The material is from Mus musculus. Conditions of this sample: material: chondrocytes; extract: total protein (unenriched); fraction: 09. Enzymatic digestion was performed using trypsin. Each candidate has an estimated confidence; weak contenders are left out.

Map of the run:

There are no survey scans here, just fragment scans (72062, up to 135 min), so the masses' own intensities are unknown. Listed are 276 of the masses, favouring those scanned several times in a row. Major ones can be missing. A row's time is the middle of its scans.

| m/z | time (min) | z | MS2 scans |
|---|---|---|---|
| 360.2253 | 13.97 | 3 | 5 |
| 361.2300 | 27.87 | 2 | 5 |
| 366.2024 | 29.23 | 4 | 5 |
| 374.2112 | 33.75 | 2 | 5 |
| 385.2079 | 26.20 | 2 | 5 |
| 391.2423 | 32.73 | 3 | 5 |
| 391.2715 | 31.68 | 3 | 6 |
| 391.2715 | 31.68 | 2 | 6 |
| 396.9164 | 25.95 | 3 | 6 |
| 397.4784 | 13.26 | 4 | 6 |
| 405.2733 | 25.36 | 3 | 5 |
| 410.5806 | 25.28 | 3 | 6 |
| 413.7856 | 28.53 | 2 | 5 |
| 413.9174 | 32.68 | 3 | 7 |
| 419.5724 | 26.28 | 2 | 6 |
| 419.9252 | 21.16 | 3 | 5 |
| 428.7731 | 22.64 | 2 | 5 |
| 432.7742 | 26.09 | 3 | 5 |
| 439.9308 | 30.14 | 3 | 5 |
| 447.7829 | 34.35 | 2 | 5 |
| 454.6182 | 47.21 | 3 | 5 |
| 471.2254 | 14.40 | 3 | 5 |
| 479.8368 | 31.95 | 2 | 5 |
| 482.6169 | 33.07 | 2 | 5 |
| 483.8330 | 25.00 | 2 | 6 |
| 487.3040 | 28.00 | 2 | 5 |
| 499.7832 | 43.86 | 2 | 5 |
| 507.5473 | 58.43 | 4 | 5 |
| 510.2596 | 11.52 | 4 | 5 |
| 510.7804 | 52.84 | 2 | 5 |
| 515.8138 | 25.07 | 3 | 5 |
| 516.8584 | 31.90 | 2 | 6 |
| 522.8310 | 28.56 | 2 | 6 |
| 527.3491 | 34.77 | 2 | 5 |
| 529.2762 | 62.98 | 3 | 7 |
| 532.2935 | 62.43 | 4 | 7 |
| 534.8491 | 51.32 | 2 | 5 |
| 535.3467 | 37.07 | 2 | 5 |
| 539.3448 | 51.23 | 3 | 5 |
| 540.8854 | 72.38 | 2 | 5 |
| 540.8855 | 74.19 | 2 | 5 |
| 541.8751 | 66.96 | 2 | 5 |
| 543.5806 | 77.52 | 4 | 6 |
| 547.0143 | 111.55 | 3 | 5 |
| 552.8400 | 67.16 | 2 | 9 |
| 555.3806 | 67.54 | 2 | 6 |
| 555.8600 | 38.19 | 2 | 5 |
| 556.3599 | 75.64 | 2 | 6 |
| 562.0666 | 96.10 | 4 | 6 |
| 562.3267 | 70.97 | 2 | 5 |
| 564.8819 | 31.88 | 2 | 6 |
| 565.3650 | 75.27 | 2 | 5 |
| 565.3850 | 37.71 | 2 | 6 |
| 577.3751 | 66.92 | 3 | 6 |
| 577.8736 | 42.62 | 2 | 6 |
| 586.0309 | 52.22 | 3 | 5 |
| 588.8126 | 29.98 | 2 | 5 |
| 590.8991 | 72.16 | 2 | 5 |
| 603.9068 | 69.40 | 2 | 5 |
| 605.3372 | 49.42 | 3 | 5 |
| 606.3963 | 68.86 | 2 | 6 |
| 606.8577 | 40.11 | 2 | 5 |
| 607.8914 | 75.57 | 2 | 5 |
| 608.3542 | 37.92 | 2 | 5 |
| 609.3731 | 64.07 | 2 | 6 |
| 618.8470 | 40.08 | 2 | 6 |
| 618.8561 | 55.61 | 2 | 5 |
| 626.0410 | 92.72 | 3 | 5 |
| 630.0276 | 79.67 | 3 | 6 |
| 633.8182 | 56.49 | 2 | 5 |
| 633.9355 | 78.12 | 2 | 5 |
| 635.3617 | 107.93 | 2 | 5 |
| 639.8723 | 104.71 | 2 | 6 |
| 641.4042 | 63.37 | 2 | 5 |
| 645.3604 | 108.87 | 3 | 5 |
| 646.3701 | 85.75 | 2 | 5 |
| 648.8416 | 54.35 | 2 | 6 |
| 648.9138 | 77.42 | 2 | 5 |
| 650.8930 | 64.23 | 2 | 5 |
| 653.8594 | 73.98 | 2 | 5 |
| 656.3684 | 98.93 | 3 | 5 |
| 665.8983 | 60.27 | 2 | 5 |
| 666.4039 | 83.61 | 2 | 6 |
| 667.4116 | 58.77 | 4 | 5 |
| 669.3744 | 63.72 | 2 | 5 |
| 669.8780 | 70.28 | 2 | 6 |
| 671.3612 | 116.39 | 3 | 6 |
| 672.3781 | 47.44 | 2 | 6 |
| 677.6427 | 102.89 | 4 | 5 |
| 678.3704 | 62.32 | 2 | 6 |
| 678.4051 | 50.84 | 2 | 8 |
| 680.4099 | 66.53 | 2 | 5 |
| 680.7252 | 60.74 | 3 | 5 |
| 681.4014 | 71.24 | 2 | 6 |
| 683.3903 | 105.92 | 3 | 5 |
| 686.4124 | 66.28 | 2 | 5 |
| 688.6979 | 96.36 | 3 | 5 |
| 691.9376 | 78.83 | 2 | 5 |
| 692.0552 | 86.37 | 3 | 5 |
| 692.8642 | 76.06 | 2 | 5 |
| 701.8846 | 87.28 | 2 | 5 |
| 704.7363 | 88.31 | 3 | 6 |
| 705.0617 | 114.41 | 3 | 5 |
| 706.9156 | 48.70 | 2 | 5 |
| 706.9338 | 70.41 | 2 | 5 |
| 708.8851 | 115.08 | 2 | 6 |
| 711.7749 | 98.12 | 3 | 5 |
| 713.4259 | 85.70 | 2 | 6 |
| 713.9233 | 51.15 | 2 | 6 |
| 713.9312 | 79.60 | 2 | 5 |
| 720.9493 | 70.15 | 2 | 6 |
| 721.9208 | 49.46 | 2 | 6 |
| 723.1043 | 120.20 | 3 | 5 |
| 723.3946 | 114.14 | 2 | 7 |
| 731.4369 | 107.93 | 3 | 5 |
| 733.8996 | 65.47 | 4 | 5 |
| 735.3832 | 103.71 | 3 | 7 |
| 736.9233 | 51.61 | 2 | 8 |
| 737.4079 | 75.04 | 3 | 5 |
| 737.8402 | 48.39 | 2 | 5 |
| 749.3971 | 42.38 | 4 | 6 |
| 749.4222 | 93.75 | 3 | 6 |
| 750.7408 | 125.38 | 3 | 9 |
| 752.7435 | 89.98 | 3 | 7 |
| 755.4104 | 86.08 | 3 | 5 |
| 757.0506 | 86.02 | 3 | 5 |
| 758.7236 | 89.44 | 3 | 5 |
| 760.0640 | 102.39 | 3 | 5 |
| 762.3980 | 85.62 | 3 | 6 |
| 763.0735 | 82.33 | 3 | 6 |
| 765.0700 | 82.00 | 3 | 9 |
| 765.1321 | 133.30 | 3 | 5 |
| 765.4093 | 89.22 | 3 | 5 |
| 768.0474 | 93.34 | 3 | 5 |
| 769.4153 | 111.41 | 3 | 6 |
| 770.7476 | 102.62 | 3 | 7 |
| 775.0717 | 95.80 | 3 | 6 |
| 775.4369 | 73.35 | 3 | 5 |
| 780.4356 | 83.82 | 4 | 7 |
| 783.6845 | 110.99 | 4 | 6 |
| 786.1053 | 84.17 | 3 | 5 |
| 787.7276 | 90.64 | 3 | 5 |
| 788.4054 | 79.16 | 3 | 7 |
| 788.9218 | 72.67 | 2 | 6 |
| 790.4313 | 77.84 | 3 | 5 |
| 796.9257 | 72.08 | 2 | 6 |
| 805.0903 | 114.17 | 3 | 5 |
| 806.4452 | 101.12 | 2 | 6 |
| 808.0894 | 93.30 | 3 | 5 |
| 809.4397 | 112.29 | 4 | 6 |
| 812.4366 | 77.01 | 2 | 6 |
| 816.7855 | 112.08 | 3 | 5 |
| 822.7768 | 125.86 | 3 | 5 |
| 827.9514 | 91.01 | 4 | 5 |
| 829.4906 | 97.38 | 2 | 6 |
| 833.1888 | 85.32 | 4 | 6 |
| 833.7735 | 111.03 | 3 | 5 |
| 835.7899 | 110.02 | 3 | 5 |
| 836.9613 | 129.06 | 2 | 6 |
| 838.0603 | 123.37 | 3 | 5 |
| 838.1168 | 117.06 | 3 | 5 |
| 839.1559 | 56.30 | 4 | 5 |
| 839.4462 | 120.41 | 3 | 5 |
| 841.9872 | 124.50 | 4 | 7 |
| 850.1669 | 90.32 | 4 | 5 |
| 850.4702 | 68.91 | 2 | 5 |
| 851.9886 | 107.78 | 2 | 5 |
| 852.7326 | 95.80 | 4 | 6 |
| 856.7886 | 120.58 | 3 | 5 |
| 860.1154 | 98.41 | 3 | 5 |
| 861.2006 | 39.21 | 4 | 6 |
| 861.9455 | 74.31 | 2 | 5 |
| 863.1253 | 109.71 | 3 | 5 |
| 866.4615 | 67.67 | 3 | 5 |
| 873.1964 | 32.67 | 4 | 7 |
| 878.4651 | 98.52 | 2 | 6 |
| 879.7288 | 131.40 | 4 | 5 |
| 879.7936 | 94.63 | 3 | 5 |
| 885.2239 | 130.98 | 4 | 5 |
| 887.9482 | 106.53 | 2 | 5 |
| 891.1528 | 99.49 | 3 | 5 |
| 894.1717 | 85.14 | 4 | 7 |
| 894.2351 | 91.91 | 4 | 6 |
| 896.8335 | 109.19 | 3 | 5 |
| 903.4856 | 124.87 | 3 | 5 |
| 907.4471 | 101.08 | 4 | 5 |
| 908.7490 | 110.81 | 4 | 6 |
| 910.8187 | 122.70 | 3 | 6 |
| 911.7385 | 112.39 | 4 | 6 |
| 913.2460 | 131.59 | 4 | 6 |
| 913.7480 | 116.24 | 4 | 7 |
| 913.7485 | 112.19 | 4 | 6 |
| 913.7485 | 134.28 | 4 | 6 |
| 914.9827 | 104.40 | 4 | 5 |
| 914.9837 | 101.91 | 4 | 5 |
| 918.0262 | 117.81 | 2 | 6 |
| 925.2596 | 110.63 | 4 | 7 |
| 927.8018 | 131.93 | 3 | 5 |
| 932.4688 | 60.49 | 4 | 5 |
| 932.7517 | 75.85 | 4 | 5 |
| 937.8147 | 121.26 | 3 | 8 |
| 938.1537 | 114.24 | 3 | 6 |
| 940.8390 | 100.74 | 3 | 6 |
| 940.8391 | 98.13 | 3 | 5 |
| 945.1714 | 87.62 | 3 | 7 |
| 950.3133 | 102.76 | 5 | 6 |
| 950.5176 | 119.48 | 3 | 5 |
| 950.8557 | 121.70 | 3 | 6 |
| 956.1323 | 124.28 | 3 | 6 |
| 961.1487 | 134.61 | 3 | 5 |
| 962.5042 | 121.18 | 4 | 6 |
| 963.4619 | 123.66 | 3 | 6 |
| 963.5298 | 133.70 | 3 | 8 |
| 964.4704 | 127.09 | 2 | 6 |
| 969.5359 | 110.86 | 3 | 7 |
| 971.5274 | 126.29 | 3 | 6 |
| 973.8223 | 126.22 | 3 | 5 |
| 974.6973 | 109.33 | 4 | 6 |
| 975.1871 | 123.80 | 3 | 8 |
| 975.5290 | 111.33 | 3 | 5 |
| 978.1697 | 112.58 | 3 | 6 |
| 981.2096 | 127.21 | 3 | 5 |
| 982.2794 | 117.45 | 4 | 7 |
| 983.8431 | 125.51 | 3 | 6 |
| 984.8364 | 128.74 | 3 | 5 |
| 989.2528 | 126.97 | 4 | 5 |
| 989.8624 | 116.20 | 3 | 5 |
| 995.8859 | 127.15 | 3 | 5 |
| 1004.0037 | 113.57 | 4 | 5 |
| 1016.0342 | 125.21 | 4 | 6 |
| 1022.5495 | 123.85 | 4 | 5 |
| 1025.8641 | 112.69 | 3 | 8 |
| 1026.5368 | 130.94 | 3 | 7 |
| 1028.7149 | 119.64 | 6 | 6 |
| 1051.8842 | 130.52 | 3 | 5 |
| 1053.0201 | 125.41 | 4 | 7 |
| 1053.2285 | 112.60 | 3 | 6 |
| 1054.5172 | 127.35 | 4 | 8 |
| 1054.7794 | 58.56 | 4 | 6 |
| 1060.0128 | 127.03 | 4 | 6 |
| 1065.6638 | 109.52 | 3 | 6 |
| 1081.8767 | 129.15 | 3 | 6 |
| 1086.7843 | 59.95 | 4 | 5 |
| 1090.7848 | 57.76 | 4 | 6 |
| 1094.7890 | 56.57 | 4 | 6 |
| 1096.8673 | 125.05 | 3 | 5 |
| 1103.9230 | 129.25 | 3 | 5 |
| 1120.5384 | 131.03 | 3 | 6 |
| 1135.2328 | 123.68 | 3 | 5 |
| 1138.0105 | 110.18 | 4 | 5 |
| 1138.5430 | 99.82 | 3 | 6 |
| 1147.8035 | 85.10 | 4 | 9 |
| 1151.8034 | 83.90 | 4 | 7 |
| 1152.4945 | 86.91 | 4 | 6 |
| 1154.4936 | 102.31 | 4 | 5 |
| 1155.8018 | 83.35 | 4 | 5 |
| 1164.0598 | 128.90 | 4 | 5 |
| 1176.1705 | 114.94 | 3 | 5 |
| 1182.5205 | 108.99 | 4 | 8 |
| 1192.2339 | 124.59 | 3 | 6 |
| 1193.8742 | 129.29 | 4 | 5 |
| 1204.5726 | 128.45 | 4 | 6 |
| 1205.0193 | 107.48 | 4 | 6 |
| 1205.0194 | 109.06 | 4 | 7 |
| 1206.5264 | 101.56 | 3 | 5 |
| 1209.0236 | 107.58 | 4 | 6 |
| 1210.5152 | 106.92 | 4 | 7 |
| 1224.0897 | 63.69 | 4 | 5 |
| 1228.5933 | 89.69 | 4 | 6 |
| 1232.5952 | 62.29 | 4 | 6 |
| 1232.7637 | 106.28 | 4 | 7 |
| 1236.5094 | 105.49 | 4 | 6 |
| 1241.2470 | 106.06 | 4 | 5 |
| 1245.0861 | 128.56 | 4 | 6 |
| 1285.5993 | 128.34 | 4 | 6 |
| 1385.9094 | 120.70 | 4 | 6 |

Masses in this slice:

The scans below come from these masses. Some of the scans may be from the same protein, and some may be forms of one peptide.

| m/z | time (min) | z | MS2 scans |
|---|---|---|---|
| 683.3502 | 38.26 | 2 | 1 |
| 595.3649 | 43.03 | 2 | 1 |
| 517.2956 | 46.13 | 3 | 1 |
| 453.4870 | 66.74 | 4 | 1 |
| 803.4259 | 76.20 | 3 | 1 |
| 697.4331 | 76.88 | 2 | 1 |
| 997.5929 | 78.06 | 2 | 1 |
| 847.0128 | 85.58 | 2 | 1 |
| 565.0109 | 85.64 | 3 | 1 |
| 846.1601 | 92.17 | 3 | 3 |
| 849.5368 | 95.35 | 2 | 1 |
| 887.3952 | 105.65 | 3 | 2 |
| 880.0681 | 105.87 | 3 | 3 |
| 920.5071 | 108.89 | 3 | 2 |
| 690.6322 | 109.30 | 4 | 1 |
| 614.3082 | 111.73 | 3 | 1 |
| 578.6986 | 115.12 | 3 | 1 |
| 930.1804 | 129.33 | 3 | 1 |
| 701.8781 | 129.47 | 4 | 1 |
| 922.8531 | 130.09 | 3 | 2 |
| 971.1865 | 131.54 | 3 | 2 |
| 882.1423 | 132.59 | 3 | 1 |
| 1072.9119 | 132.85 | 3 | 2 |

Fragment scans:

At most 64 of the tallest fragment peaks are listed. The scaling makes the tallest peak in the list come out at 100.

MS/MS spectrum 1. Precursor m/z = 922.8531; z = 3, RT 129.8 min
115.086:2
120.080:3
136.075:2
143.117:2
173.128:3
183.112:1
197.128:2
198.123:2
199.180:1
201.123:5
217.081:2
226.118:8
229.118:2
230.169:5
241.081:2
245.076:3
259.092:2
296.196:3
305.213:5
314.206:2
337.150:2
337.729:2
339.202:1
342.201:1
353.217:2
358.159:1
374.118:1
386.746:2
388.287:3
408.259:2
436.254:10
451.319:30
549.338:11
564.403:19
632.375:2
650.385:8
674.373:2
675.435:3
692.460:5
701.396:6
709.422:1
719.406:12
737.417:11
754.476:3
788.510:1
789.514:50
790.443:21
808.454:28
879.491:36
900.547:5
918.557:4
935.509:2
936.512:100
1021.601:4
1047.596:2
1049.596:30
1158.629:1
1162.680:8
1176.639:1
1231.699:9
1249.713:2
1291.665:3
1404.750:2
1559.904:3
Ranking:
#1 [TMTpro]-MITSAAGIISLLDEEEPQLK[TMTpro] | 99%
Source protein: 26S proteasome non-ATPase regulatory subunit 1 (Psmd1, Q3TXS7)
Peak assignments: [(173.13, "internal IS-CO"), (183.11, "internal IS-H2O"), (198.12, "internal PQ-CO"), (201.12, "internal IS"), (217.08, "internal DE-CO"), (226.12, "internal PQ"), (229.12, "internal LD"), (241.08, "internal EE-H2O"), (245.08, "internal DE"), (259.09, "internal EE"), (296.20, "internal IIS-H2O"), (305.21, "whole tag"), (314.21, "internal IIS"), (339.20, "internal PQL"), (342.20, "internal LLD"), (358.16, "internal LDE"), (374.12, "internal DEE"), (386.75, "y4-NH3++"), (408.26, "a1"), (436.25, "b1"), (451.32, "y1"), (549.34, "b2"), (564.40, "y2"), (632.38, "b3-H2O"), (650.39, "b3"), (675.44, "y3-NH3"), (692.46, "y3"), (709.42, "a4"), (719.41, "b4-H2O"), (737.42, "b4"), (789.51, "y4"), (790.44, "b5-H2O"), (808.45, "b5"), (879.49, "b6"), (900.55, "y5-H2O"), (918.56, "y5"), (936.51, "b7"), (1021.60, "a8"), (1047.60, "y6"), (1049.60, "b8"), (1158.63, "y7-H2O"), (1162.68, "b9"), (1176.64, "y7"), (1231.70, "b10-H2O"), (1249.71, "b10"), (1291.67, "y8"), (1404.75, "y9")]

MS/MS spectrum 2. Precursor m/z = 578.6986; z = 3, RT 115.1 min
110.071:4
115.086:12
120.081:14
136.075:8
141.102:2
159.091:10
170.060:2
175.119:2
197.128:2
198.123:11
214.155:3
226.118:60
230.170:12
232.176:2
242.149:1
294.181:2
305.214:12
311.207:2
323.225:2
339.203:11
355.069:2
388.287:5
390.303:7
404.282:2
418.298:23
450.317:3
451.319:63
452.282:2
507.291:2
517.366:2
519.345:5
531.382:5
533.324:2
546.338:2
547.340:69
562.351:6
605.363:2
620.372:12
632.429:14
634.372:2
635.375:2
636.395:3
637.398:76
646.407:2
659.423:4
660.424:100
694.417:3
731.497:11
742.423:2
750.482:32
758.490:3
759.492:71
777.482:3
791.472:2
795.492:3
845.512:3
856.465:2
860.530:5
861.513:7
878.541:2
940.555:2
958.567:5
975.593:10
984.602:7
Ranking:
#1 [TMTpro]-LELVPQIWK[TMTpro] | 99%
Source protein: Small ribosomal subunit protein mS39 (Ptcd3, Q14C51)
Peak assignments: [(159.09, "Imm-W"), (197.13, "internal VP"), (198.12, "internal PQ-CO"), (214.16, "internal QI-CO"), (226.12, "internal PQ"), (242.15, "internal QI"), (305.21, "whole tag"), (339.20, "internal PQI"), (390.30, "a1"), (418.30, "b1"), (451.32, "y1"), (519.35, "a2"), (547.34, "b2"), (620.37, "y2-NH3"), (632.43, "a3"), (637.40, "y2"), (660.42, "b3"), (731.50, "a4"), (750.48, "y3"), (759.49, "b4"), (860.53, "y4-H2O"), (861.51, "y4-NH3"), (878.54, "y4"), (958.57, "y5-NH3"), (975.59, "y5"), (984.60, "b6")]

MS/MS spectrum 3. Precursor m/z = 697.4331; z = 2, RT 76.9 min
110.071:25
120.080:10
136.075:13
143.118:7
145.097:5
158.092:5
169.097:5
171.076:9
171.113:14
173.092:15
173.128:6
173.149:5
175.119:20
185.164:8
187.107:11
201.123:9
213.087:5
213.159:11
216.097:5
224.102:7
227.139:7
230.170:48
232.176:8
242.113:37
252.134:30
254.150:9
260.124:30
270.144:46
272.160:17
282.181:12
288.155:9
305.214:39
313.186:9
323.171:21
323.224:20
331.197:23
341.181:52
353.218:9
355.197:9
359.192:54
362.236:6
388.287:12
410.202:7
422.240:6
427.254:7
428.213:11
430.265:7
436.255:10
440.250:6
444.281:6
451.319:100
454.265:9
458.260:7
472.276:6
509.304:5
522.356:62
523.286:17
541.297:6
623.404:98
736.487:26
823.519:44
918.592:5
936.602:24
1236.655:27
Ranking:
#1 VSTAVLSITAK[TMTpro] | 99%
Source protein: 26S proteasome non-ATPase regulatory subunit 1 (Psmd1, Q3TXS7)
Peak assignments: [(143.12, "internal AV-CO"), (145.10, "internal TA-CO"), (169.10, "b2-H2O"), (171.11, "internal AV"), (173.09, "internal TA"), (173.13, "internal LS-CO"), (185.16, "internal VL-CO"), (187.11, "b2"), (201.12, "internal LS"), (213.16, "internal VL"), (242.11, "internal STA-H2O"), (254.15, "internal TAV-H2O"), (260.12, "internal STA"), (270.14, "b3-H2O"), (272.16, "internal TAV"), (288.16, "b3"), (305.21, "whole tag"), (331.20, "a4"), (341.18, "b4-H2O"), (359.19, "b4"), (430.27, "a5"), (440.25, "b5-H2O"), (451.32, "y1"), (458.26, "b5"), (522.36, "y2"), (623.40, "y3"), (736.49, "y4"), (823.52, "y5"), (918.59, "y6-H2O"), (936.60, "y6")]

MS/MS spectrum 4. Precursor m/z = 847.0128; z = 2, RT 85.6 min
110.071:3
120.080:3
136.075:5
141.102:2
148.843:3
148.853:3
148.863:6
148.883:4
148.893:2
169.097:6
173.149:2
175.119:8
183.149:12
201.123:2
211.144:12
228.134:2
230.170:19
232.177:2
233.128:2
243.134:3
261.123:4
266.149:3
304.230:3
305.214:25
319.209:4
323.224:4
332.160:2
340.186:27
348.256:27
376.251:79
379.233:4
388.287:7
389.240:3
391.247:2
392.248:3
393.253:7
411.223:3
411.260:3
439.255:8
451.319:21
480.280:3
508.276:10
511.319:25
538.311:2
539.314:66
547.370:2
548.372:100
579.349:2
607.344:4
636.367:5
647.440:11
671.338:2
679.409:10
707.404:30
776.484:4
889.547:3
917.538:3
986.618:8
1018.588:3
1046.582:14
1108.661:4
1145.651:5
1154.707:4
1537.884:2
Ranking:
#1 [TMTpro]-AYPAPLEVPK[TMTpro] | 99%
Source protein: 26S proteasome non-ATPase regulatory subunit 1 (Psmd1, Q3TXS7)
Peak assignments: [(136.08, "Imm-Y"), (141.10, "internal PA-CO"), (169.10, "internal PA"), (183.15, "internal PL-CO"), (211.14, "internal PL"), (233.13, "internal YP-CO"), (243.13, "internal LE"), (261.12, "internal YP"), (266.15, "internal PAP"), (305.21, "whole tag"), (332.16, "internal YPA"), (340.19, "internal PLE"), (348.26, "a1"), (376.25, "b1"), (379.23, "internal PAPL"), (411.22, "internal APLE"), (439.26, "internal PLEV"), (451.32, "y1"), (508.28, "internal PAPLE"), (511.32, "a2"), (539.31, "b2"), (548.37, "y2"), (607.34, "internal PAPLEV"), (636.37, "b3"), (647.44, "y3"), (679.41, "a4"), (707.40, "b4"), (776.48, "y4"), (889.55, "a6"), (917.54, "b6"), (986.62, "y6"), (1018.59, "a7"), (1046.58, "b7"), (1145.65, "b8"), (1154.71, "y8")]

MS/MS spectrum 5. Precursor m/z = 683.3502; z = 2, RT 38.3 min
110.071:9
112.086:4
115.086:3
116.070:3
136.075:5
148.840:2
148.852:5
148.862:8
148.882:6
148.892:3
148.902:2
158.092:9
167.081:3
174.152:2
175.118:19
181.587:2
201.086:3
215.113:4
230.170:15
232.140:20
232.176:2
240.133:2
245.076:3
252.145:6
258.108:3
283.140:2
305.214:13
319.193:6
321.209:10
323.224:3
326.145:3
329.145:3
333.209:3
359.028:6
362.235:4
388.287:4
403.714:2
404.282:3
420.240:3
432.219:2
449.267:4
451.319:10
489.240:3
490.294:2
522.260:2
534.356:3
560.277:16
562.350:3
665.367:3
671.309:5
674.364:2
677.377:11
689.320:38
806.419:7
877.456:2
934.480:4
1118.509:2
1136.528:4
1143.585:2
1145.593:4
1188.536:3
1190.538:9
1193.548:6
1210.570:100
Ranking:
#1 [TMTpro]-GSLDEAGAEGR | 99%
Source protein: Protein DENND6A (Dennd6a, Q8BH65)
Peak assignments: [(112.09, "Imm-R-NH3"), (158.09, "y1-NH3"), (175.12, "y1"), (215.11, "y2-NH3"), (232.14, "y2"), (258.11, "internal EAG"), (305.21, "whole tag"), (329.15, "internal EAGA"), (362.24, "b1"), (432.22, "y4"), (449.27, "b2"), (489.24, "y5"), (534.36, "a3"), (560.28, "y6"), (562.35, "b3"), (671.31, "y7-H2O"), (677.38, "b4"), (689.32, "y7"), (806.42, "b5"), (877.46, "b6"), (934.48, "b7")]

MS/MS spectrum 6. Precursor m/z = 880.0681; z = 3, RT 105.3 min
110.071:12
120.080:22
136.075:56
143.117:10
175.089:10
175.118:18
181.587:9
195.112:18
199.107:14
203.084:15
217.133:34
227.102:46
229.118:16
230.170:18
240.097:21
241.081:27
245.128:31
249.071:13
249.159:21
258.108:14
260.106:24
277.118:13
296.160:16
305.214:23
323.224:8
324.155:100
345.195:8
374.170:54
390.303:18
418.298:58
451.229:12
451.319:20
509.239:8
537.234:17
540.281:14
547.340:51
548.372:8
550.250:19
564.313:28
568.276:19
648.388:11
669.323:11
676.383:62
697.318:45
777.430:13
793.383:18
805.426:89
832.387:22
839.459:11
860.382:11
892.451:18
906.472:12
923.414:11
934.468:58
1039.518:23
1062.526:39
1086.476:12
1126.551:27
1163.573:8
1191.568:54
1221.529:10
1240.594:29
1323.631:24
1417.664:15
Ranking:
#1 [TMTpro]-IEEEEQEPEPPEPFEYIDD | 99%
Source protein: 26S proteasome non-ATPase regulatory subunit 1 (Psmd1, Q3TXS7)
Peak assignments: [(120.08, "Imm-F"), (136.08, "Imm-Y"), (249.07, "y2"), (305.21, "whole tag"), (324.16, "internal PEP"), (374.17, "internal EPF"), (390.30, "a1"), (418.30, "b1"), (537.23, "internal PFEY"), (547.34, "b2"), (550.25, "internal PEPPE"), (568.28, "internal PPEPF"), (648.39, "a3"), (676.38, "b3"), (697.32, "internal PPEPFE"), (777.43, "a4"), (805.43, "b4"), (906.47, "a5"), (934.47, "b5"), (1062.53, "b6"), (1163.57, "a7"), (1191.57, "b7"), (1221.53, "y10"), (1417.66, "b9")]

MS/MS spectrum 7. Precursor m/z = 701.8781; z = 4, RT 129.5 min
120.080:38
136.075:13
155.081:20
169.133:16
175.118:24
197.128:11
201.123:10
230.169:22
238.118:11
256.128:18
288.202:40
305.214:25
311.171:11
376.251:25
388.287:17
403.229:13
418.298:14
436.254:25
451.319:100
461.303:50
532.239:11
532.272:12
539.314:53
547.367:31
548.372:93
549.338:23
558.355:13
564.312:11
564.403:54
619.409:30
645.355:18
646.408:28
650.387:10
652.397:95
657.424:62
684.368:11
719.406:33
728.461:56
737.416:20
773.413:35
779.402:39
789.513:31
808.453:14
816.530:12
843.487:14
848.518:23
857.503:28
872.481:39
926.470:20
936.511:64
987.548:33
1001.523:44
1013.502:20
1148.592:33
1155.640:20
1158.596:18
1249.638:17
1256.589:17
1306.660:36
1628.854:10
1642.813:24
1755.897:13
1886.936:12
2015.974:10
Against scan 1, the neutral mass is about 37.95 Da heavier. Shared peaks include scan 1's b2, b3, b4, b5, b7, y1, y2 and y4.
Ranking:
#1 [TMTpro]-MITSAAGIISLLDEEEPQLK[TMTpro] plus a calcium ion in place of two protons (+37.947 Da), site not determined | 90%
Source protein: 26S proteasome non-ATPase regulatory subunit 1 (Psmd1, Q3TXS7)
Peak assignments: [(305.21, "whole tag"), (436.25, "b1"), (451.32, "y1"), (549.34, "b2"), (564.40, "y2"), (650.39, "b3"), (719.41, "b4-H2O"), (737.42, "b4"), (789.51, "y4"), (808.45, "b5"), (936.51, "b7"), (1628.85, "b13"), (1642.81, "y11"), (1755.90, "y12"), (1886.94, "b15"), (2015.97, "b16")]

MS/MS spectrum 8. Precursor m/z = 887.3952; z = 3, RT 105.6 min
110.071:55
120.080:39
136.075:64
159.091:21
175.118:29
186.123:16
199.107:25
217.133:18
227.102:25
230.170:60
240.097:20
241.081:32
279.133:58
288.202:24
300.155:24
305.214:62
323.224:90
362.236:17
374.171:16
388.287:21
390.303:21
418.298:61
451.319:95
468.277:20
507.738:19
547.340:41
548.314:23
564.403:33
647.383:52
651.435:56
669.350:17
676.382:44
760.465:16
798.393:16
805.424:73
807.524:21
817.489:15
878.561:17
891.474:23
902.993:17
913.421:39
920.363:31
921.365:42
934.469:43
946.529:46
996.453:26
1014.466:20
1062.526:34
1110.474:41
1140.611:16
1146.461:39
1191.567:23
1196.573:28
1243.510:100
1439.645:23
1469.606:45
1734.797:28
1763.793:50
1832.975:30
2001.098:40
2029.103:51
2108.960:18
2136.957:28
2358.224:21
Against scan 6, the neutral mass is about 21.98 Da heavier. The peaks in common include scan 6's b1, b2, b3, b4, b5, b6 and b7. Moved by the same mass: scan 6's y10 to 1243.51.
Ranking:
#1 [TMTpro]-IEEEEQEPEPPEPFEYIDD, carrying a sodium ion in place of a proton (+21.982 Da) at an undetermined site | 90%
Source protein: 26S proteasome non-ATPase regulatory subunit 1 (Psmd1, Q3TXS7)
Peak assignments: [(120.08, "Imm-F"), (136.08, "Imm-Y"), (305.21, "whole tag"), (374.17, "internal EPF"), (390.30, "a1"), (418.30, "b1"), (547.34, "b2"), (676.38, "b3"), (805.42, "b4"), (920.36, "y7"), (934.47, "b5"), (1062.53, "b6"), (1146.46, "y9"), (1191.57, "b7"), (1243.51, "y10"), (1469.61, "y12")]

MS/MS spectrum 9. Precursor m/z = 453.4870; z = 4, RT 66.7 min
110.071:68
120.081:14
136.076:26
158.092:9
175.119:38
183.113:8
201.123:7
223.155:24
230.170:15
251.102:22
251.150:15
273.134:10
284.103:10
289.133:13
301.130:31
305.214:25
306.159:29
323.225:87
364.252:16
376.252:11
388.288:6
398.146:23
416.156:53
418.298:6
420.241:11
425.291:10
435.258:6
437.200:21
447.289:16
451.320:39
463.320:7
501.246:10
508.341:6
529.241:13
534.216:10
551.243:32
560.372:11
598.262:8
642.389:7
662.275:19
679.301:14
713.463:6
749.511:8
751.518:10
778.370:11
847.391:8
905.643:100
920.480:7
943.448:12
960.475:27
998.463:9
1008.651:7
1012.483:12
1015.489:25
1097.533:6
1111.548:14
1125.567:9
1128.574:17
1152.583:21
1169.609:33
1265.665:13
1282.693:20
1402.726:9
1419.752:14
Ranking:
#1 [TMTpro]-LDYHISVQNMMR | 99%
Source protein: ATP synthase peripheral stalk subunit b, mitochondrial (Atp5pb, Q9CQQ7)
Peak assignments: [(110.07, "Imm-H"), (136.08, "Imm-Y"), (158.09, "y1-NH3"), (175.12, "y1"), (289.13, "y2-NH3"), (305.21, "whole tag"), (306.16, "y2"), (416.16, "internal DYH"), (418.30, "b1"), (437.20, "y3"), (501.25, "internal YHIS"), (529.24, "internal DYHI"), (534.22, "y4-NH3"), (551.24, "y4"), (662.28, "y5-NH3"), (679.30, "y5"), (778.37, "y6"), (847.39, "y7-H2O"), (960.48, "y8-H2O"), (1097.53, "y9-H2O")]

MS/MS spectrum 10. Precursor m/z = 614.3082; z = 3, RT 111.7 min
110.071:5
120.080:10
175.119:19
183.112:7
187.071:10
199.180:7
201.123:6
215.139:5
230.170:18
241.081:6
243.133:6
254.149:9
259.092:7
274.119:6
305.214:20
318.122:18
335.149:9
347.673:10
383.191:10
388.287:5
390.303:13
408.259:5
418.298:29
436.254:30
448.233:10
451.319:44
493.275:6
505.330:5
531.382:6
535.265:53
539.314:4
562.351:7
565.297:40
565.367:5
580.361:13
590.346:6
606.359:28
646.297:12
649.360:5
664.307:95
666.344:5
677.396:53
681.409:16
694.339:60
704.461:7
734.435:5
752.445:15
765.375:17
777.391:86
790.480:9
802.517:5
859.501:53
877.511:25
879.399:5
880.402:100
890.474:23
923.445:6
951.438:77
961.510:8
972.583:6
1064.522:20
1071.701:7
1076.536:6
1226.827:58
Ranking:
#1 [TMTpro]-MEEADALIESLC[Carbamidomethyl]R | 99%
Source protein: 26S proteasome non-ATPase regulatory subunit 1 (Psmd1, Q3TXS7)
Peak assignments: [(175.12, "y1"), (183.11, "internal SL-H2O"), (187.07, "internal AD"), (201.12, "internal SL"), (215.14, "internal IE-CO"), (241.08, "internal EE-H2O"), (243.13, "internal IE"), (259.09, "internal EE"), (274.12, "internal LC[Carbamidomethyl]"), (305.21, "whole tag"), (318.12, "y2-NH3"), (335.15, "y2"), (408.26, "a1"), (436.25, "b1"), (448.23, "y3"), (535.27, "y4"), (565.30, "b2"), (646.30, "y5-H2O"), (664.31, "y5"), (666.34, "a3"), (694.34, "b3"), (765.38, "b4"), (777.39, "y6"), (880.40, "b5"), (890.47, "y7"), (923.45, "a6"), (951.44, "b6"), (961.51, "y8"), (1064.52, "b7"), (1076.54, "y9")]

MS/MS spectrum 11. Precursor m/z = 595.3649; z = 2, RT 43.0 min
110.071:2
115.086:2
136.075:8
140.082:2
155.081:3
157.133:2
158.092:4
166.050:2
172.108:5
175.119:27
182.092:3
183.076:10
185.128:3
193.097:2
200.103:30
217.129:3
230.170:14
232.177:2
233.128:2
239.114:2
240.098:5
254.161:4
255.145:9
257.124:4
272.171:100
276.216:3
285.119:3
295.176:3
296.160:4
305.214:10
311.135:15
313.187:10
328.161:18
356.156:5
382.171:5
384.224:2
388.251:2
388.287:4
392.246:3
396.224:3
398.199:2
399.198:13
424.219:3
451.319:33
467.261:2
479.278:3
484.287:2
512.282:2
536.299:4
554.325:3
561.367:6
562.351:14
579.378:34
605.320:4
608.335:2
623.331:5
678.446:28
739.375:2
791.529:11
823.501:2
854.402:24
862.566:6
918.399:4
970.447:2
Ranking:
#1 AQQALVQK[TMTpro] | 99%
Source protein: ATP synthase peripheral stalk subunit b, mitochondrial (Atp5pb, Q9CQQ7)
Peak assignments: [(157.13, "internal AL-CO"), (172.11, "a2"), (182.09, "b2-H2O"), (183.08, "b2-NH3"), (185.13, "internal AL"), (200.10, "b2"), (257.12, "internal QQ"), (305.21, "whole tag"), (311.14, "b3-NH3"), (313.19, "internal QAL"), (328.16, "b3"), (382.17, "b4-NH3"), (399.20, "b4"), (451.32, "y1"), (484.29, "a5"), (512.28, "b5"), (561.37, "y2-H2O"), (562.35, "y2-NH3"), (579.38, "y2"), (678.45, "y3"), (791.53, "y4"), (862.57, "y5")]

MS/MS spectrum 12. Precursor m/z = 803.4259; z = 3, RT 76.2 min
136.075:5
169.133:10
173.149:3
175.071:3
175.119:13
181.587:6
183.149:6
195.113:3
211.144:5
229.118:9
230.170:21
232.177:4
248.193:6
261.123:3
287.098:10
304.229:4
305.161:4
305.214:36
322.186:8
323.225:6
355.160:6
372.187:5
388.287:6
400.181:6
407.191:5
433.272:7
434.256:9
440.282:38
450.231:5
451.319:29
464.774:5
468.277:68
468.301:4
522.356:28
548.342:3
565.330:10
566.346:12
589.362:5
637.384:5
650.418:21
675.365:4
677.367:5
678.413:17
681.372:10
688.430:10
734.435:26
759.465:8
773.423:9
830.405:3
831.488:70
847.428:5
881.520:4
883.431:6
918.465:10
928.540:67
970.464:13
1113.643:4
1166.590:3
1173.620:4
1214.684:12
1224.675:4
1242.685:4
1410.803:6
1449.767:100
Ranking:
#1 IDGNLVIRPYTPVSSDDDK[TMTpro] | 90%
Source protein: NADH-cytochrome b5 reductase 3 (Cyb5r3, Q9DCN2)
Peak assignments: [(136.08, "Imm-Y"), (229.12, "b2"), (305.21, "whole tag"), (372.19, "a4"), (400.18, "b4"), (451.32, "y1"), (566.35, "y2"), (681.37, "y3"), (881.52, "b8"), (883.43, "y5"), (970.46, "y6"), (1166.59, "y8"), (1214.68, "a11"), (1224.68, "b11-H2O"), (1242.69, "b11")]

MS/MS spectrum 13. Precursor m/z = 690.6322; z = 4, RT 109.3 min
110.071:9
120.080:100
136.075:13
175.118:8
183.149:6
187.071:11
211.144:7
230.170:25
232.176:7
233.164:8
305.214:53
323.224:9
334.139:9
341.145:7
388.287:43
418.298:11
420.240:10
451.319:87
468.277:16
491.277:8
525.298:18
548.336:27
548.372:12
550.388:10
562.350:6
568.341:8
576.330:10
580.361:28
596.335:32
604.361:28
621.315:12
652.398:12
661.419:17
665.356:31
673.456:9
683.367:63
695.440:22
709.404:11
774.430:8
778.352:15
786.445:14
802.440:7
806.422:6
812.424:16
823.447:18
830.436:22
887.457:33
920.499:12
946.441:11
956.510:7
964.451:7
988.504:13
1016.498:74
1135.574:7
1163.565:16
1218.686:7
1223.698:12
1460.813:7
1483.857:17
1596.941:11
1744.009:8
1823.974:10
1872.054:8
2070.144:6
Ranking:
#1 [TMTpro]-YGASFGEFIDK[TMTpro]LNEEK[TMTpro] | 99%
Source protein: ATP synthase peripheral stalk subunit b, mitochondrial (Atp5pb, Q9CQQ7)
Peak assignments: [(120.08, "Imm-F"), (136.08, "Imm-Y"), (187.07, "internal GE"), (305.21, "whole tag"), (334.14, "internal FGE"), (451.32, "y1"), (468.28, "b1"), (525.30, "b2"), (548.34, "internal DK[TMTpro]"), (562.35, "y2-H2O"), (568.34, "a3"), (580.36, "y2"), (596.34, "b3"), (661.42, "internal IDK[TMTpro]"), (665.36, "b4-H2O"), (683.37, "b4"), (709.40, "y3"), (802.44, "a5"), (806.42, "y4-NH3"), (812.42, "b5-H2O"), (823.45, "y4"), (830.44, "b5"), (887.46, "b6"), (920.50, "p+++"), (988.50, "a7"), (1016.50, "b7"), (1135.57, "a8"), (1163.57, "b8"), (1483.86, "y7"), (1596.94, "y8"), (1744.01, "y9"), (1823.97, "b11")]

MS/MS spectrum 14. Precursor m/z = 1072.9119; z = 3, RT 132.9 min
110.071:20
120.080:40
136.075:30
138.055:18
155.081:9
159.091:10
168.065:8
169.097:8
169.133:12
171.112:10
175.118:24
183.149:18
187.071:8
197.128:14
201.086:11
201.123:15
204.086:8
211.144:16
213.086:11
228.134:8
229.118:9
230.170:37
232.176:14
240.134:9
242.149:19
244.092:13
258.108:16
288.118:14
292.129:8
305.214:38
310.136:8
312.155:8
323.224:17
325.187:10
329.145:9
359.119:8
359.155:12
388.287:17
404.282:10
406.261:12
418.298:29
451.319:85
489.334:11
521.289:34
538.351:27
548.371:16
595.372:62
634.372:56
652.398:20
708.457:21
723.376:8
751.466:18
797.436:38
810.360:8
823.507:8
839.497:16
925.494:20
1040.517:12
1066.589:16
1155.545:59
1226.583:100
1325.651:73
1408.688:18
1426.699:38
Ranking:
#1 [TMTpro]-TN[Deamidated]LYQDDAVTGEAAGLALGLVMLGSK[TMTpro] | 99%
Source protein: 26S proteasome non-ATPase regulatory subunit 1 (Psmd1, Q3TXS7)
Peak assignments: [(136.08, "Imm-Y"), (171.11, "internal AV"), (187.07, "internal DA"), (201.09, "internal EA"), (201.12, "internal VT"), (229.12, "internal N[Deamidated]L"), (242.15, "internal AGL"), (244.09, "internal QD"), (258.11, "internal GEA"), (288.12, "internal TGE"), (292.13, "internal YQ"), (305.21, "whole tag"), (329.15, "internal GEAA"), (359.12, "internal QDD"), (359.16, "internal TGEA"), (406.26, "b1"), (451.32, "y1"), (521.29, "b2"), (538.35, "y2"), (595.37, "y3"), (634.37, "b3"), (708.46, "y4"), (797.44, "b4"), (839.50, "y5"), (925.49, "b5"), (1040.52, "b6"), (1155.55, "b7"), (1226.58, "b8"), (1325.65, "b9"), (1408.69, "b10-H2O"), (1426.70, "b10")]

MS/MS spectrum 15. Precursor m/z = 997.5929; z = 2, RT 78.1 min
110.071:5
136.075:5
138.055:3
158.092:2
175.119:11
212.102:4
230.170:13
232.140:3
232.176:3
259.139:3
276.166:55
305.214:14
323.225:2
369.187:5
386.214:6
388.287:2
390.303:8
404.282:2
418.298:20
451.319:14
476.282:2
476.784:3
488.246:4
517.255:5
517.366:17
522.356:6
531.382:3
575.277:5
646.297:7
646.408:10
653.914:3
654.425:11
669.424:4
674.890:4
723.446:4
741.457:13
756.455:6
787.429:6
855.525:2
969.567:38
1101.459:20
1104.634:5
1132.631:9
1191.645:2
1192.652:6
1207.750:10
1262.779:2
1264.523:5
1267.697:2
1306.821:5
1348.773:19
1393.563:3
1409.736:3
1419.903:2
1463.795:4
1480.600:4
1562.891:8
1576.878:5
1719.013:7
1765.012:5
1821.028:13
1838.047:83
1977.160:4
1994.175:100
Ranking:
#1 [TMTpro]-LIDK[TMTpro]EVISPDTR | 99%
Source protein: NADH-cytochrome b5 reductase 3 (Cyb5r3, Q9DCN2)
Peak assignments: [(158.09, "y1-NH3"), (175.12, "y1"), (259.14, "y2-NH3"), (276.17, "y2"), (305.21, "whole tag"), (390.30, "a1"), (418.30, "b1"), (488.25, "y4"), (531.38, "b2"), (575.28, "y5"), (646.41, "b3"), (653.91, "b6++"), (674.89, "y9++"), (787.43, "y7"), (1207.75, "b5"), (1306.82, "b6"), (1348.77, "y9"), (1419.90, "b7"), (1463.80, "y10"), (1576.88, "y11"), (1719.01, "b10"), (1994.18, "p")]

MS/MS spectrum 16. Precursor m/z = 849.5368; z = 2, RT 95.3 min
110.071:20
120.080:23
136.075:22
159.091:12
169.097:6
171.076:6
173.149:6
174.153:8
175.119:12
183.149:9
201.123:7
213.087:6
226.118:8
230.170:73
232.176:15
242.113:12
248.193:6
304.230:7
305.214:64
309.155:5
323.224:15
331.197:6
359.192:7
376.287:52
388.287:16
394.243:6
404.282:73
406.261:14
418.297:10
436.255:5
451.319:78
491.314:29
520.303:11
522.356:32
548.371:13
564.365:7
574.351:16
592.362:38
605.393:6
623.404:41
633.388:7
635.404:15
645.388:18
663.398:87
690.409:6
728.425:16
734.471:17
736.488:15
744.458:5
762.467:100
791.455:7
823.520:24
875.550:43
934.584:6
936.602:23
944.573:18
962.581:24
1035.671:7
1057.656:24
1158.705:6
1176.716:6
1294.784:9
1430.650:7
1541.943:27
Relative to scan 3, the neutral mass is about 304.21 Da heavier. The peaks in common include that scan's y1, y2, y3, y4, y5 and y6. Moved by the same mass: scan 3's b2 to 491.31, b3 to 592.36, b4 to 663.40, b5 to 762.47.
Ranking:
#1 [TMTpro]-VSTAVLSITAK[TMTpro] | 99%
Source protein: 26S proteasome non-ATPase regulatory subunit 1 (Psmd1, Q3TXS7)
Peak assignments: [(201.12, "internal LS"), (305.21, "whole tag"), (359.19, "internal STAV"), (376.29, "a1"), (404.28, "b1"), (451.32, "y1"), (491.31, "b2"), (522.36, "y2"), (564.37, "a3"), (574.35, "b3-H2O"), (592.36, "b3"), (605.39, "y3-H2O"), (623.40, "y3"), (635.40, "a4"), (645.39, "b4-H2O"), (663.40, "b4"), (734.47, "a5"), (736.49, "y4"), (744.46, "b5-H2O"), (762.47, "b5"), (823.52, "y5"), (875.55, "b6"), (934.58, "a7"), (936.60, "y6"), (944.57, "b7-H2O"), (962.58, "b7"), (1035.67, "y7"), (1057.66, "b8-H2O"), (1158.71, "b9-H2O"), (1176.72, "b9"), (1294.78, "y10")]

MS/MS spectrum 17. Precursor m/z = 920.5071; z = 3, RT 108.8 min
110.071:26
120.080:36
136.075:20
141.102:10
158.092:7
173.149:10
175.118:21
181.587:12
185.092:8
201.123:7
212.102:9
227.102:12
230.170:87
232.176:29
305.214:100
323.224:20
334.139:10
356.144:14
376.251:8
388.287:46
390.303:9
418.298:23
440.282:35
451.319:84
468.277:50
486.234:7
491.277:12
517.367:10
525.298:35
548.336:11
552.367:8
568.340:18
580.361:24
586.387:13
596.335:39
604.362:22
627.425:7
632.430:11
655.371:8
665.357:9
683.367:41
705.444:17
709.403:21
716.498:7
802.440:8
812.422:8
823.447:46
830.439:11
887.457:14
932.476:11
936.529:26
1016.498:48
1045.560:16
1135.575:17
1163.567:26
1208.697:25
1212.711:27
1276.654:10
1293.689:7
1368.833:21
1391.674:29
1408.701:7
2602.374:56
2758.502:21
The same neutral mass as scan 13, in a different charge state and at about the same time. The peaks in common include scan 13's b5, b6, b7, b8, y1, y2, y3 and y4.
Ranking:
#1 [TMTpro]-YGASFGEFIDK[TMTpro]LNEEK[TMTpro] | 99%
Source protein: ATP synthase peripheral stalk subunit b, mitochondrial (Atp5pb, Q9CQQ7)
Peak assignments: [(120.08, "Imm-F"), (136.08, "Imm-Y"), (305.21, "whole tag"), (334.14, "internal FGE"), (440.28, "a1"), (451.32, "y1"), (468.28, "b1"), (525.30, "b2"), (548.34, "internal DK[TMTpro]"), (568.34, "a3"), (580.36, "y2"), (596.34, "b3"), (655.37, "a4"), (665.36, "b4-H2O"), (683.37, "b4"), (709.40, "y3"), (802.44, "a5"), (812.42, "b5-H2O"), (823.45, "y4"), (830.44, "b5"), (887.46, "b6"), (936.53, "y5"), (1016.50, "b7"), (1135.58, "a8"), (1163.57, "b8"), (1276.65, "b9"), (1368.83, "y6"), (1391.67, "b10")]

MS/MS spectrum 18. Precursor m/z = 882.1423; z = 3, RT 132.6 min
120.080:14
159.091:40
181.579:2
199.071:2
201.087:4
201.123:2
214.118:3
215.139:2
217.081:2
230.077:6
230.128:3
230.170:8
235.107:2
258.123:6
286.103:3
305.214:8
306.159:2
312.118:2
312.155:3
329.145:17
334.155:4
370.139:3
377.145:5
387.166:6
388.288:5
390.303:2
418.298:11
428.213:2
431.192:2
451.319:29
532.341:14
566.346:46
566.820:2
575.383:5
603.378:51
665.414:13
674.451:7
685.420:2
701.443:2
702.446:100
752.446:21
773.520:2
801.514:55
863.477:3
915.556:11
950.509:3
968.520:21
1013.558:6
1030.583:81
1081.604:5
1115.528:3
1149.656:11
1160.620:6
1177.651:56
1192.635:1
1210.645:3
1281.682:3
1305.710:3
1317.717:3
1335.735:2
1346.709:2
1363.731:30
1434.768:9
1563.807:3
Ranking:
#1 [TMTpro]-LNAVVNDFWAEISESVDK[TMTpro] | 99%
Source protein: 26S proteasome non-ATPase regulatory subunit 1 (Psmd1, Q3TXS7)
Peak assignments: [(120.08, "Imm-F"), (159.09, "Imm-W"), (199.07, "internal SE-H2O"), (201.09, "internal AE"), (201.12, "internal IS"), (214.12, "internal VN"), (217.08, "internal SE"), (230.08, "internal ND"), (230.13, "internal WA-CO"), (258.12, "internal WA"), (305.21, "whole tag"), (306.16, "internal FW-CO"), (329.15, "internal VND"), (334.16, "internal FW"), (377.15, "internal NDF"), (387.17, "internal WAE"), (390.30, "a1"), (418.30, "b1"), (428.21, "internal VVND"), (451.32, "y1"), (532.34, "b2"), (566.35, "y2"), (575.38, "a3"), (603.38, "b3"), (665.41, "y3"), (674.45, "a4"), (685.42, "b4-NH3"), (702.45, "b4"), (752.45, "y4"), (773.52, "a5"), (801.51, "b5"), (863.48, "y5-H2O"), (915.56, "b6"), (950.51, "y6-H2O"), (968.52, "y6"), (1013.56, "b7-NH3"), (1030.58, "b7"), (1081.60, "y7"), (1149.66, "a8"), (1160.62, "b8-NH3"), (1177.65, "b8"), (1192.64, "y8-H2O"), (1210.65, "y8"), (1281.68, "y9"), (1335.74, "a9"), (1346.71, "b9-NH3"), (1363.73, "b9"), (1434.77, "b10"), (1563.81, "b11")]

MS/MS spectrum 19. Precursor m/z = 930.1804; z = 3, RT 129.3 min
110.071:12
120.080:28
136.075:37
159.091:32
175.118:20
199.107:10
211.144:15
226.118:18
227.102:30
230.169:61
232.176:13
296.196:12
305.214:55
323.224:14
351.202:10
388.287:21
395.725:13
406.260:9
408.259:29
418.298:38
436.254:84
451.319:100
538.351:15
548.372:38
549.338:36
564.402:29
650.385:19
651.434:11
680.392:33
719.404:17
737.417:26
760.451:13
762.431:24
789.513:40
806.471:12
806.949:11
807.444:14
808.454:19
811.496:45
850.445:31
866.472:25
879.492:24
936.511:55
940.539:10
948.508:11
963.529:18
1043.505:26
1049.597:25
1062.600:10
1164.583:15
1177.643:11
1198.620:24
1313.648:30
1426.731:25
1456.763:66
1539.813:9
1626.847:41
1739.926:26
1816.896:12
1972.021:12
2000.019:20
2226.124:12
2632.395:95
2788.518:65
Relative to scan 1, the neutral mass is about 21.98 Da heavier. Recurring here: scan 1's b4, b5, b6, b7, b8, y1, y2 and y4. Shifted by that mass: scan 1's y5 to 940.54, y7 to 1198.62, y8 to 1313.65, y9 to 1426.73.
Ranking:
#1 [TMTpro]-MITSAAGIISLLDEEEPQLK[TMTpro] plus a sodium ion in place of a proton (+21.982 Da), site not determined | 90%
Source protein: 26S proteasome non-ATPase regulatory subunit 1 (Psmd1, Q3TXS7)
Peak assignments: [(305.21, "whole tag"), (408.26, "a1"), (436.25, "b1"), (451.32, "y1"), (549.34, "b2"), (564.40, "y2"), (650.39, "b3"), (719.40, "b4-H2O"), (737.42, "b4"), (789.51, "y4"), (808.45, "b5"), (879.49, "b6"), (936.51, "b7"), (940.54, "y5"), (1049.60, "b8"), (1198.62, "y7"), (1313.65, "y8"), (1426.73, "y9"), (1539.81, "y10"), (1626.85, "y11"), (1739.93, "y12"), (1972.02, "a16"), (2000.02, "b16"), (2788.52, "p")]

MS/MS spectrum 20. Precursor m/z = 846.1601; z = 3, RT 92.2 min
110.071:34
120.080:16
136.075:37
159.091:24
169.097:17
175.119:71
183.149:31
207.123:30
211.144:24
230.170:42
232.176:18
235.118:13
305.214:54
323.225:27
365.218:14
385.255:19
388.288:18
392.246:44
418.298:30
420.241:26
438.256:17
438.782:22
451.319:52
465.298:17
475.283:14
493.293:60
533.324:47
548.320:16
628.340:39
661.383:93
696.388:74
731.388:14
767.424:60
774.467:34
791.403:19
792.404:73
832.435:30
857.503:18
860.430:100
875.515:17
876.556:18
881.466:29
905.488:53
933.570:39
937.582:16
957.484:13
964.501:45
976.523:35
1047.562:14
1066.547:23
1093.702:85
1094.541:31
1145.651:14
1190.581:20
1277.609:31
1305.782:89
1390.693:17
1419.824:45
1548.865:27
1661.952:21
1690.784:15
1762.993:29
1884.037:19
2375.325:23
Ranking:
#1 [TMTpro]-STPAITLENPDIK[TMTpro]YPLR | 99%
Source protein: NADH-cytochrome b5 reductase 3 (Cyb5r3, Q9DCN2)
Peak assignments: [(136.08, "Imm-Y"), (175.12, "y1"), (305.21, "whole tag"), (385.26, "y3"), (392.25, "b1"), (465.30, "a2"), (475.28, "b2-H2O"), (493.29, "b2"), (548.32, "y4"), (661.38, "b4"), (774.47, "b5"), (857.50, "b6-H2O"), (875.52, "b6"), (1093.70, "y6"), (1305.78, "y8"), (1419.82, "y9"), (1548.87, "y10"), (1661.95, "y11"), (1762.99, "y12")]
Probable co-eluting peptide: [TMTpro]-DLYANTVLSGGTTM[Oxidation]YPGIADR, charge 3, m/z 845.76; its peaks: b2 533.32, y6 628.34, b3 696.39, b4 767.42, y7 791.40, b5 881.47

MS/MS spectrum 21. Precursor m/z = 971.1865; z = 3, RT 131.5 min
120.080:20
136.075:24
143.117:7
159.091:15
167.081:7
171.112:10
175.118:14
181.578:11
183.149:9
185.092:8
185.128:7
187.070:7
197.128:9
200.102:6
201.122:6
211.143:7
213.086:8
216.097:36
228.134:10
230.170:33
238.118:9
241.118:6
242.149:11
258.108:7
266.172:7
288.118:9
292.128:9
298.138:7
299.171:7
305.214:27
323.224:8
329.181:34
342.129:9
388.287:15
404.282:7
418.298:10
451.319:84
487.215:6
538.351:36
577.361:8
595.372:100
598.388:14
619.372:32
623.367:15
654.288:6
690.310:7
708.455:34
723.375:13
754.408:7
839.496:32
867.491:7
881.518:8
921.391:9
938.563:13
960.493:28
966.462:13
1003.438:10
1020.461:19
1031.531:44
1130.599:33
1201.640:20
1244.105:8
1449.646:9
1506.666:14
Compared with scan 14, this peptide measures about 305.18 Da lighter. Shared peaks include that scan's y1, y2, y3, y4 and y5. Moved by the same mass: scan 14's b8 to 921.39, b9 to 1020.46.
Ranking:
#1 TNLYQDDAVTGEAAGLALGLVMLGSK[TMTpro] | 90%
Source protein: 26S proteasome non-ATPase regulatory subunit 1 (Psmd1, Q3TXS7)
Peak assignments: [(136.08, "Imm-Y"), (143.12, "internal AV-CO"), (171.11, "internal AV"), (185.13, "internal LA"), (187.07, "internal DA"), (200.10, "internal AAG"), (201.12, "internal VT"), (216.10, "b2"), (228.13, "internal NL"), (242.15, "internal AGL"), (258.11, "internal GEA"), (288.12, "internal TGE"), (292.13, "internal YQ"), (305.21, "whole tag"), (329.18, "b3"), (451.32, "y1"), (538.35, "y2"), (577.36, "y3-H2O"), (595.37, "y3"), (708.46, "y4"), (839.50, "y5"), (921.39, "b8"), (938.56, "y6"), (1003.44, "b9-NH3"), (1020.46, "b9"), (1201.64, "y22-H2O++"), (1449.65, "b14"), (1506.67, "b15")]

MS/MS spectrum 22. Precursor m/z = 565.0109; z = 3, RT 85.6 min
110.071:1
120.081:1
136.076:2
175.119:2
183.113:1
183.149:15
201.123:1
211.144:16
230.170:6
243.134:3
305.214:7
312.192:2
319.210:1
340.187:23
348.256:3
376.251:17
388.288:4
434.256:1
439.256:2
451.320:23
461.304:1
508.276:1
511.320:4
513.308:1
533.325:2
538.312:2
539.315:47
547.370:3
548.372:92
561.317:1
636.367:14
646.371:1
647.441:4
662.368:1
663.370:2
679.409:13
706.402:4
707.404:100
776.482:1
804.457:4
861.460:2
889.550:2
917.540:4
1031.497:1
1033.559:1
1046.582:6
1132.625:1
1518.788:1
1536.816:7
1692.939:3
The same neutral mass as scan 4, in a different charge state and at about the same time. Recurring here: that scan's b3, b4, b6, b7, y1, y2, y3 and y4.
Ranking:
#1 [TMTpro]-AYPAPLEVPK[TMTpro] | 99%
Source protein: 26S proteasome non-ATPase regulatory subunit 1 (Psmd1, Q3TXS7)
Peak assignments: [(136.08, "Imm-Y"), (183.15, "internal PL-CO"), (211.14, "internal PL"), (243.13, "internal LE"), (305.21, "whole tag"), (340.19, "internal PLE"), (348.26, "a1"), (376.25, "b1"), (439.26, "internal PLEV"), (451.32, "y1"), (508.28, "internal PAPLE"), (511.32, "a2"), (539.32, "b2"), (548.37, "y2"), (636.37, "b3"), (647.44, "y3"), (679.41, "a4"), (707.40, "b4"), (776.48, "y4"), (804.46, "b5"), (889.55, "a6"), (917.54, "b6"), (1046.58, "b7")]

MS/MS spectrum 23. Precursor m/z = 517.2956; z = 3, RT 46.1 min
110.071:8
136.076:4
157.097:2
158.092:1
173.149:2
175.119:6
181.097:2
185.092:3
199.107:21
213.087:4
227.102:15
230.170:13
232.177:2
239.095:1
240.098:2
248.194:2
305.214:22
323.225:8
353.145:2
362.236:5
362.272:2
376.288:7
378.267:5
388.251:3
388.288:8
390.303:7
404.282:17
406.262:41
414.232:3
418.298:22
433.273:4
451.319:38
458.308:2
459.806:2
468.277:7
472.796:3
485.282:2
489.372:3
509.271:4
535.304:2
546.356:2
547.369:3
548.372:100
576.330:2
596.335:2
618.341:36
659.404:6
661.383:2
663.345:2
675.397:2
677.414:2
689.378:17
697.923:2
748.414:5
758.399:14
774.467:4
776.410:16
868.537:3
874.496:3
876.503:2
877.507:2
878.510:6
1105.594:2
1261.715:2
Ranking:
#1 [TMTpro]-TPDASPEPK[TMTpro] | 99%
Source protein: 26S proteasome non-ATPase regulatory subunit 1 (Psmd1, Q3TXS7)
Peak assignments: [(157.10, "internal SP-CO"), (185.09, "internal SP"), (199.11, "internal PE-CO"), (213.09, "internal PD"), (227.10, "internal PE"), (305.21, "whole tag"), (378.27, "a1"), (406.26, "b1"), (451.32, "y1"), (548.37, "y2"), (618.34, "b3"), (659.40, "y3-H2O"), (661.38, "a4"), (677.41, "y3"), (689.38, "b4"), (748.41, "a5"), (758.40, "b5-H2O"), (774.47, "y4"), (776.41, "b5")]

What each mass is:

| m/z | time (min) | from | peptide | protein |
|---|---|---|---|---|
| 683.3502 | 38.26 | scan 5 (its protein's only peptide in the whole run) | [TMTpro]-GSLDEAGAEGR | Dennd6a (rests on one peptide) |
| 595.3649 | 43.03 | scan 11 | AQQALVQK[TMTpro] | Atp5pb |
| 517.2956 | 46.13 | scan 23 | [TMTpro]-TPDASPEPK[TMTpro] | Psmd1 |
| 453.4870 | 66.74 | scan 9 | [TMTpro]-LDYHISVQNMMR | Atp5pb |
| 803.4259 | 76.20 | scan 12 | IDGNLVIRPYTPVSSDDDK[TMTpro] | Cyb5r3 |
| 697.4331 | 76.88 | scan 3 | VSTAVLSITAK[TMTpro] | Psmd1 |
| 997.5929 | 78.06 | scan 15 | [TMTpro]-LIDK[TMTpro]EVISPDTR | Cyb5r3 |
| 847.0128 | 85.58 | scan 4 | [TMTpro]-AYPAPLEVPK[TMTpro] | Psmd1 |
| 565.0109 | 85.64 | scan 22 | [TMTpro]-AYPAPLEVPK[TMTpro] | Psmd1 |
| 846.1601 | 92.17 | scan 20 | [TMTpro]-STPAITLENPDIK[TMTpro]YPLR | Cyb5r3 |
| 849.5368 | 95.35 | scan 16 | [TMTpro]-VSTAVLSITAK[TMTpro] | Psmd1 |
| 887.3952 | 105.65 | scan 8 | [TMTpro]-IEEEEQEPEPPEPFEYIDD and a sodium ion in place of a proton (+21.982 Da), position not fixed by the fragments | Psmd1 |
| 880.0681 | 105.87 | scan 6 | [TMTpro]-IEEEEQEPEPPEPFEYIDD | Psmd1 |
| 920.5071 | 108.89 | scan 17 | [TMTpro]-YGASFGEFIDK[TMTpro]LNEEK[TMTpro] | Atp5pb |
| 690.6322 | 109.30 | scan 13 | [TMTpro]-YGASFGEFIDK[TMTpro]LNEEK[TMTpro] | Atp5pb |
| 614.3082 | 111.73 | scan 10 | [TMTpro]-MEEADALIESLC[Carbamidomethyl]R | Psmd1 |
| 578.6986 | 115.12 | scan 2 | [TMTpro]-LELVPQIWK[TMTpro] | Ptcd3 |
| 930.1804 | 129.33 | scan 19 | [TMTpro]-MITSAAGIISLLDEEEPQLK[TMTpro] with a sodium ion in place of a proton (+21.982 Da) (unlocalised) | Psmd1 |
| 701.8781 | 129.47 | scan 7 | [TMTpro]-MITSAAGIISLLDEEEPQLK[TMTpro] with a calcium ion in place of two protons (+37.947 Da); the site is not settled | Psmd1 |
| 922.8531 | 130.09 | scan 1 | [TMTpro]-MITSAAGIISLLDEEEPQLK[TMTpro] | Psmd1 |
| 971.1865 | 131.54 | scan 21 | TNLYQDDAVTGEAAGLALGLVMLGSK[TMTpro] | Psmd1 |
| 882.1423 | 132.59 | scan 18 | [TMTpro]-LNAVVNDFWAEISESVDK[TMTpro] | Psmd1 |
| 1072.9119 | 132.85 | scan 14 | [TMTpro]-TN[Deamidated]LYQDDAVTGEAAGLALGLVMLGSK[TMTpro] | Psmd1 |

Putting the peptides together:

- Scans 1, 3, 4, 6, 7, 8, 10, 14, 16, 18, 19, 21, 22 and 23: 8 peptides of 26S proteasome non-ATPase regulatory subunit 1 (Psmd1, Q3TXS7). These scans cover residues 1-20, 27-44, 311-319, 499-524, 560-572, 812-821, 828-838 and 935-953 of its 953 residues.
- Scans 9, 11, 13 and 17: 3 peptides of ATP synthase peripheral stalk subunit b, mitochondrial (Atp5pb, Q9CQQ7). These scans cover residues 116-131, 155-162 and 197-208 of its 256 residues.
- Scans 12, 15 and 20: 3 peptides of NADH-cytochrome b5 reductase 3 (Cyb5r3, Q9DCN2). These scans cover residues 30-58 and 85-103 of its 301 residues.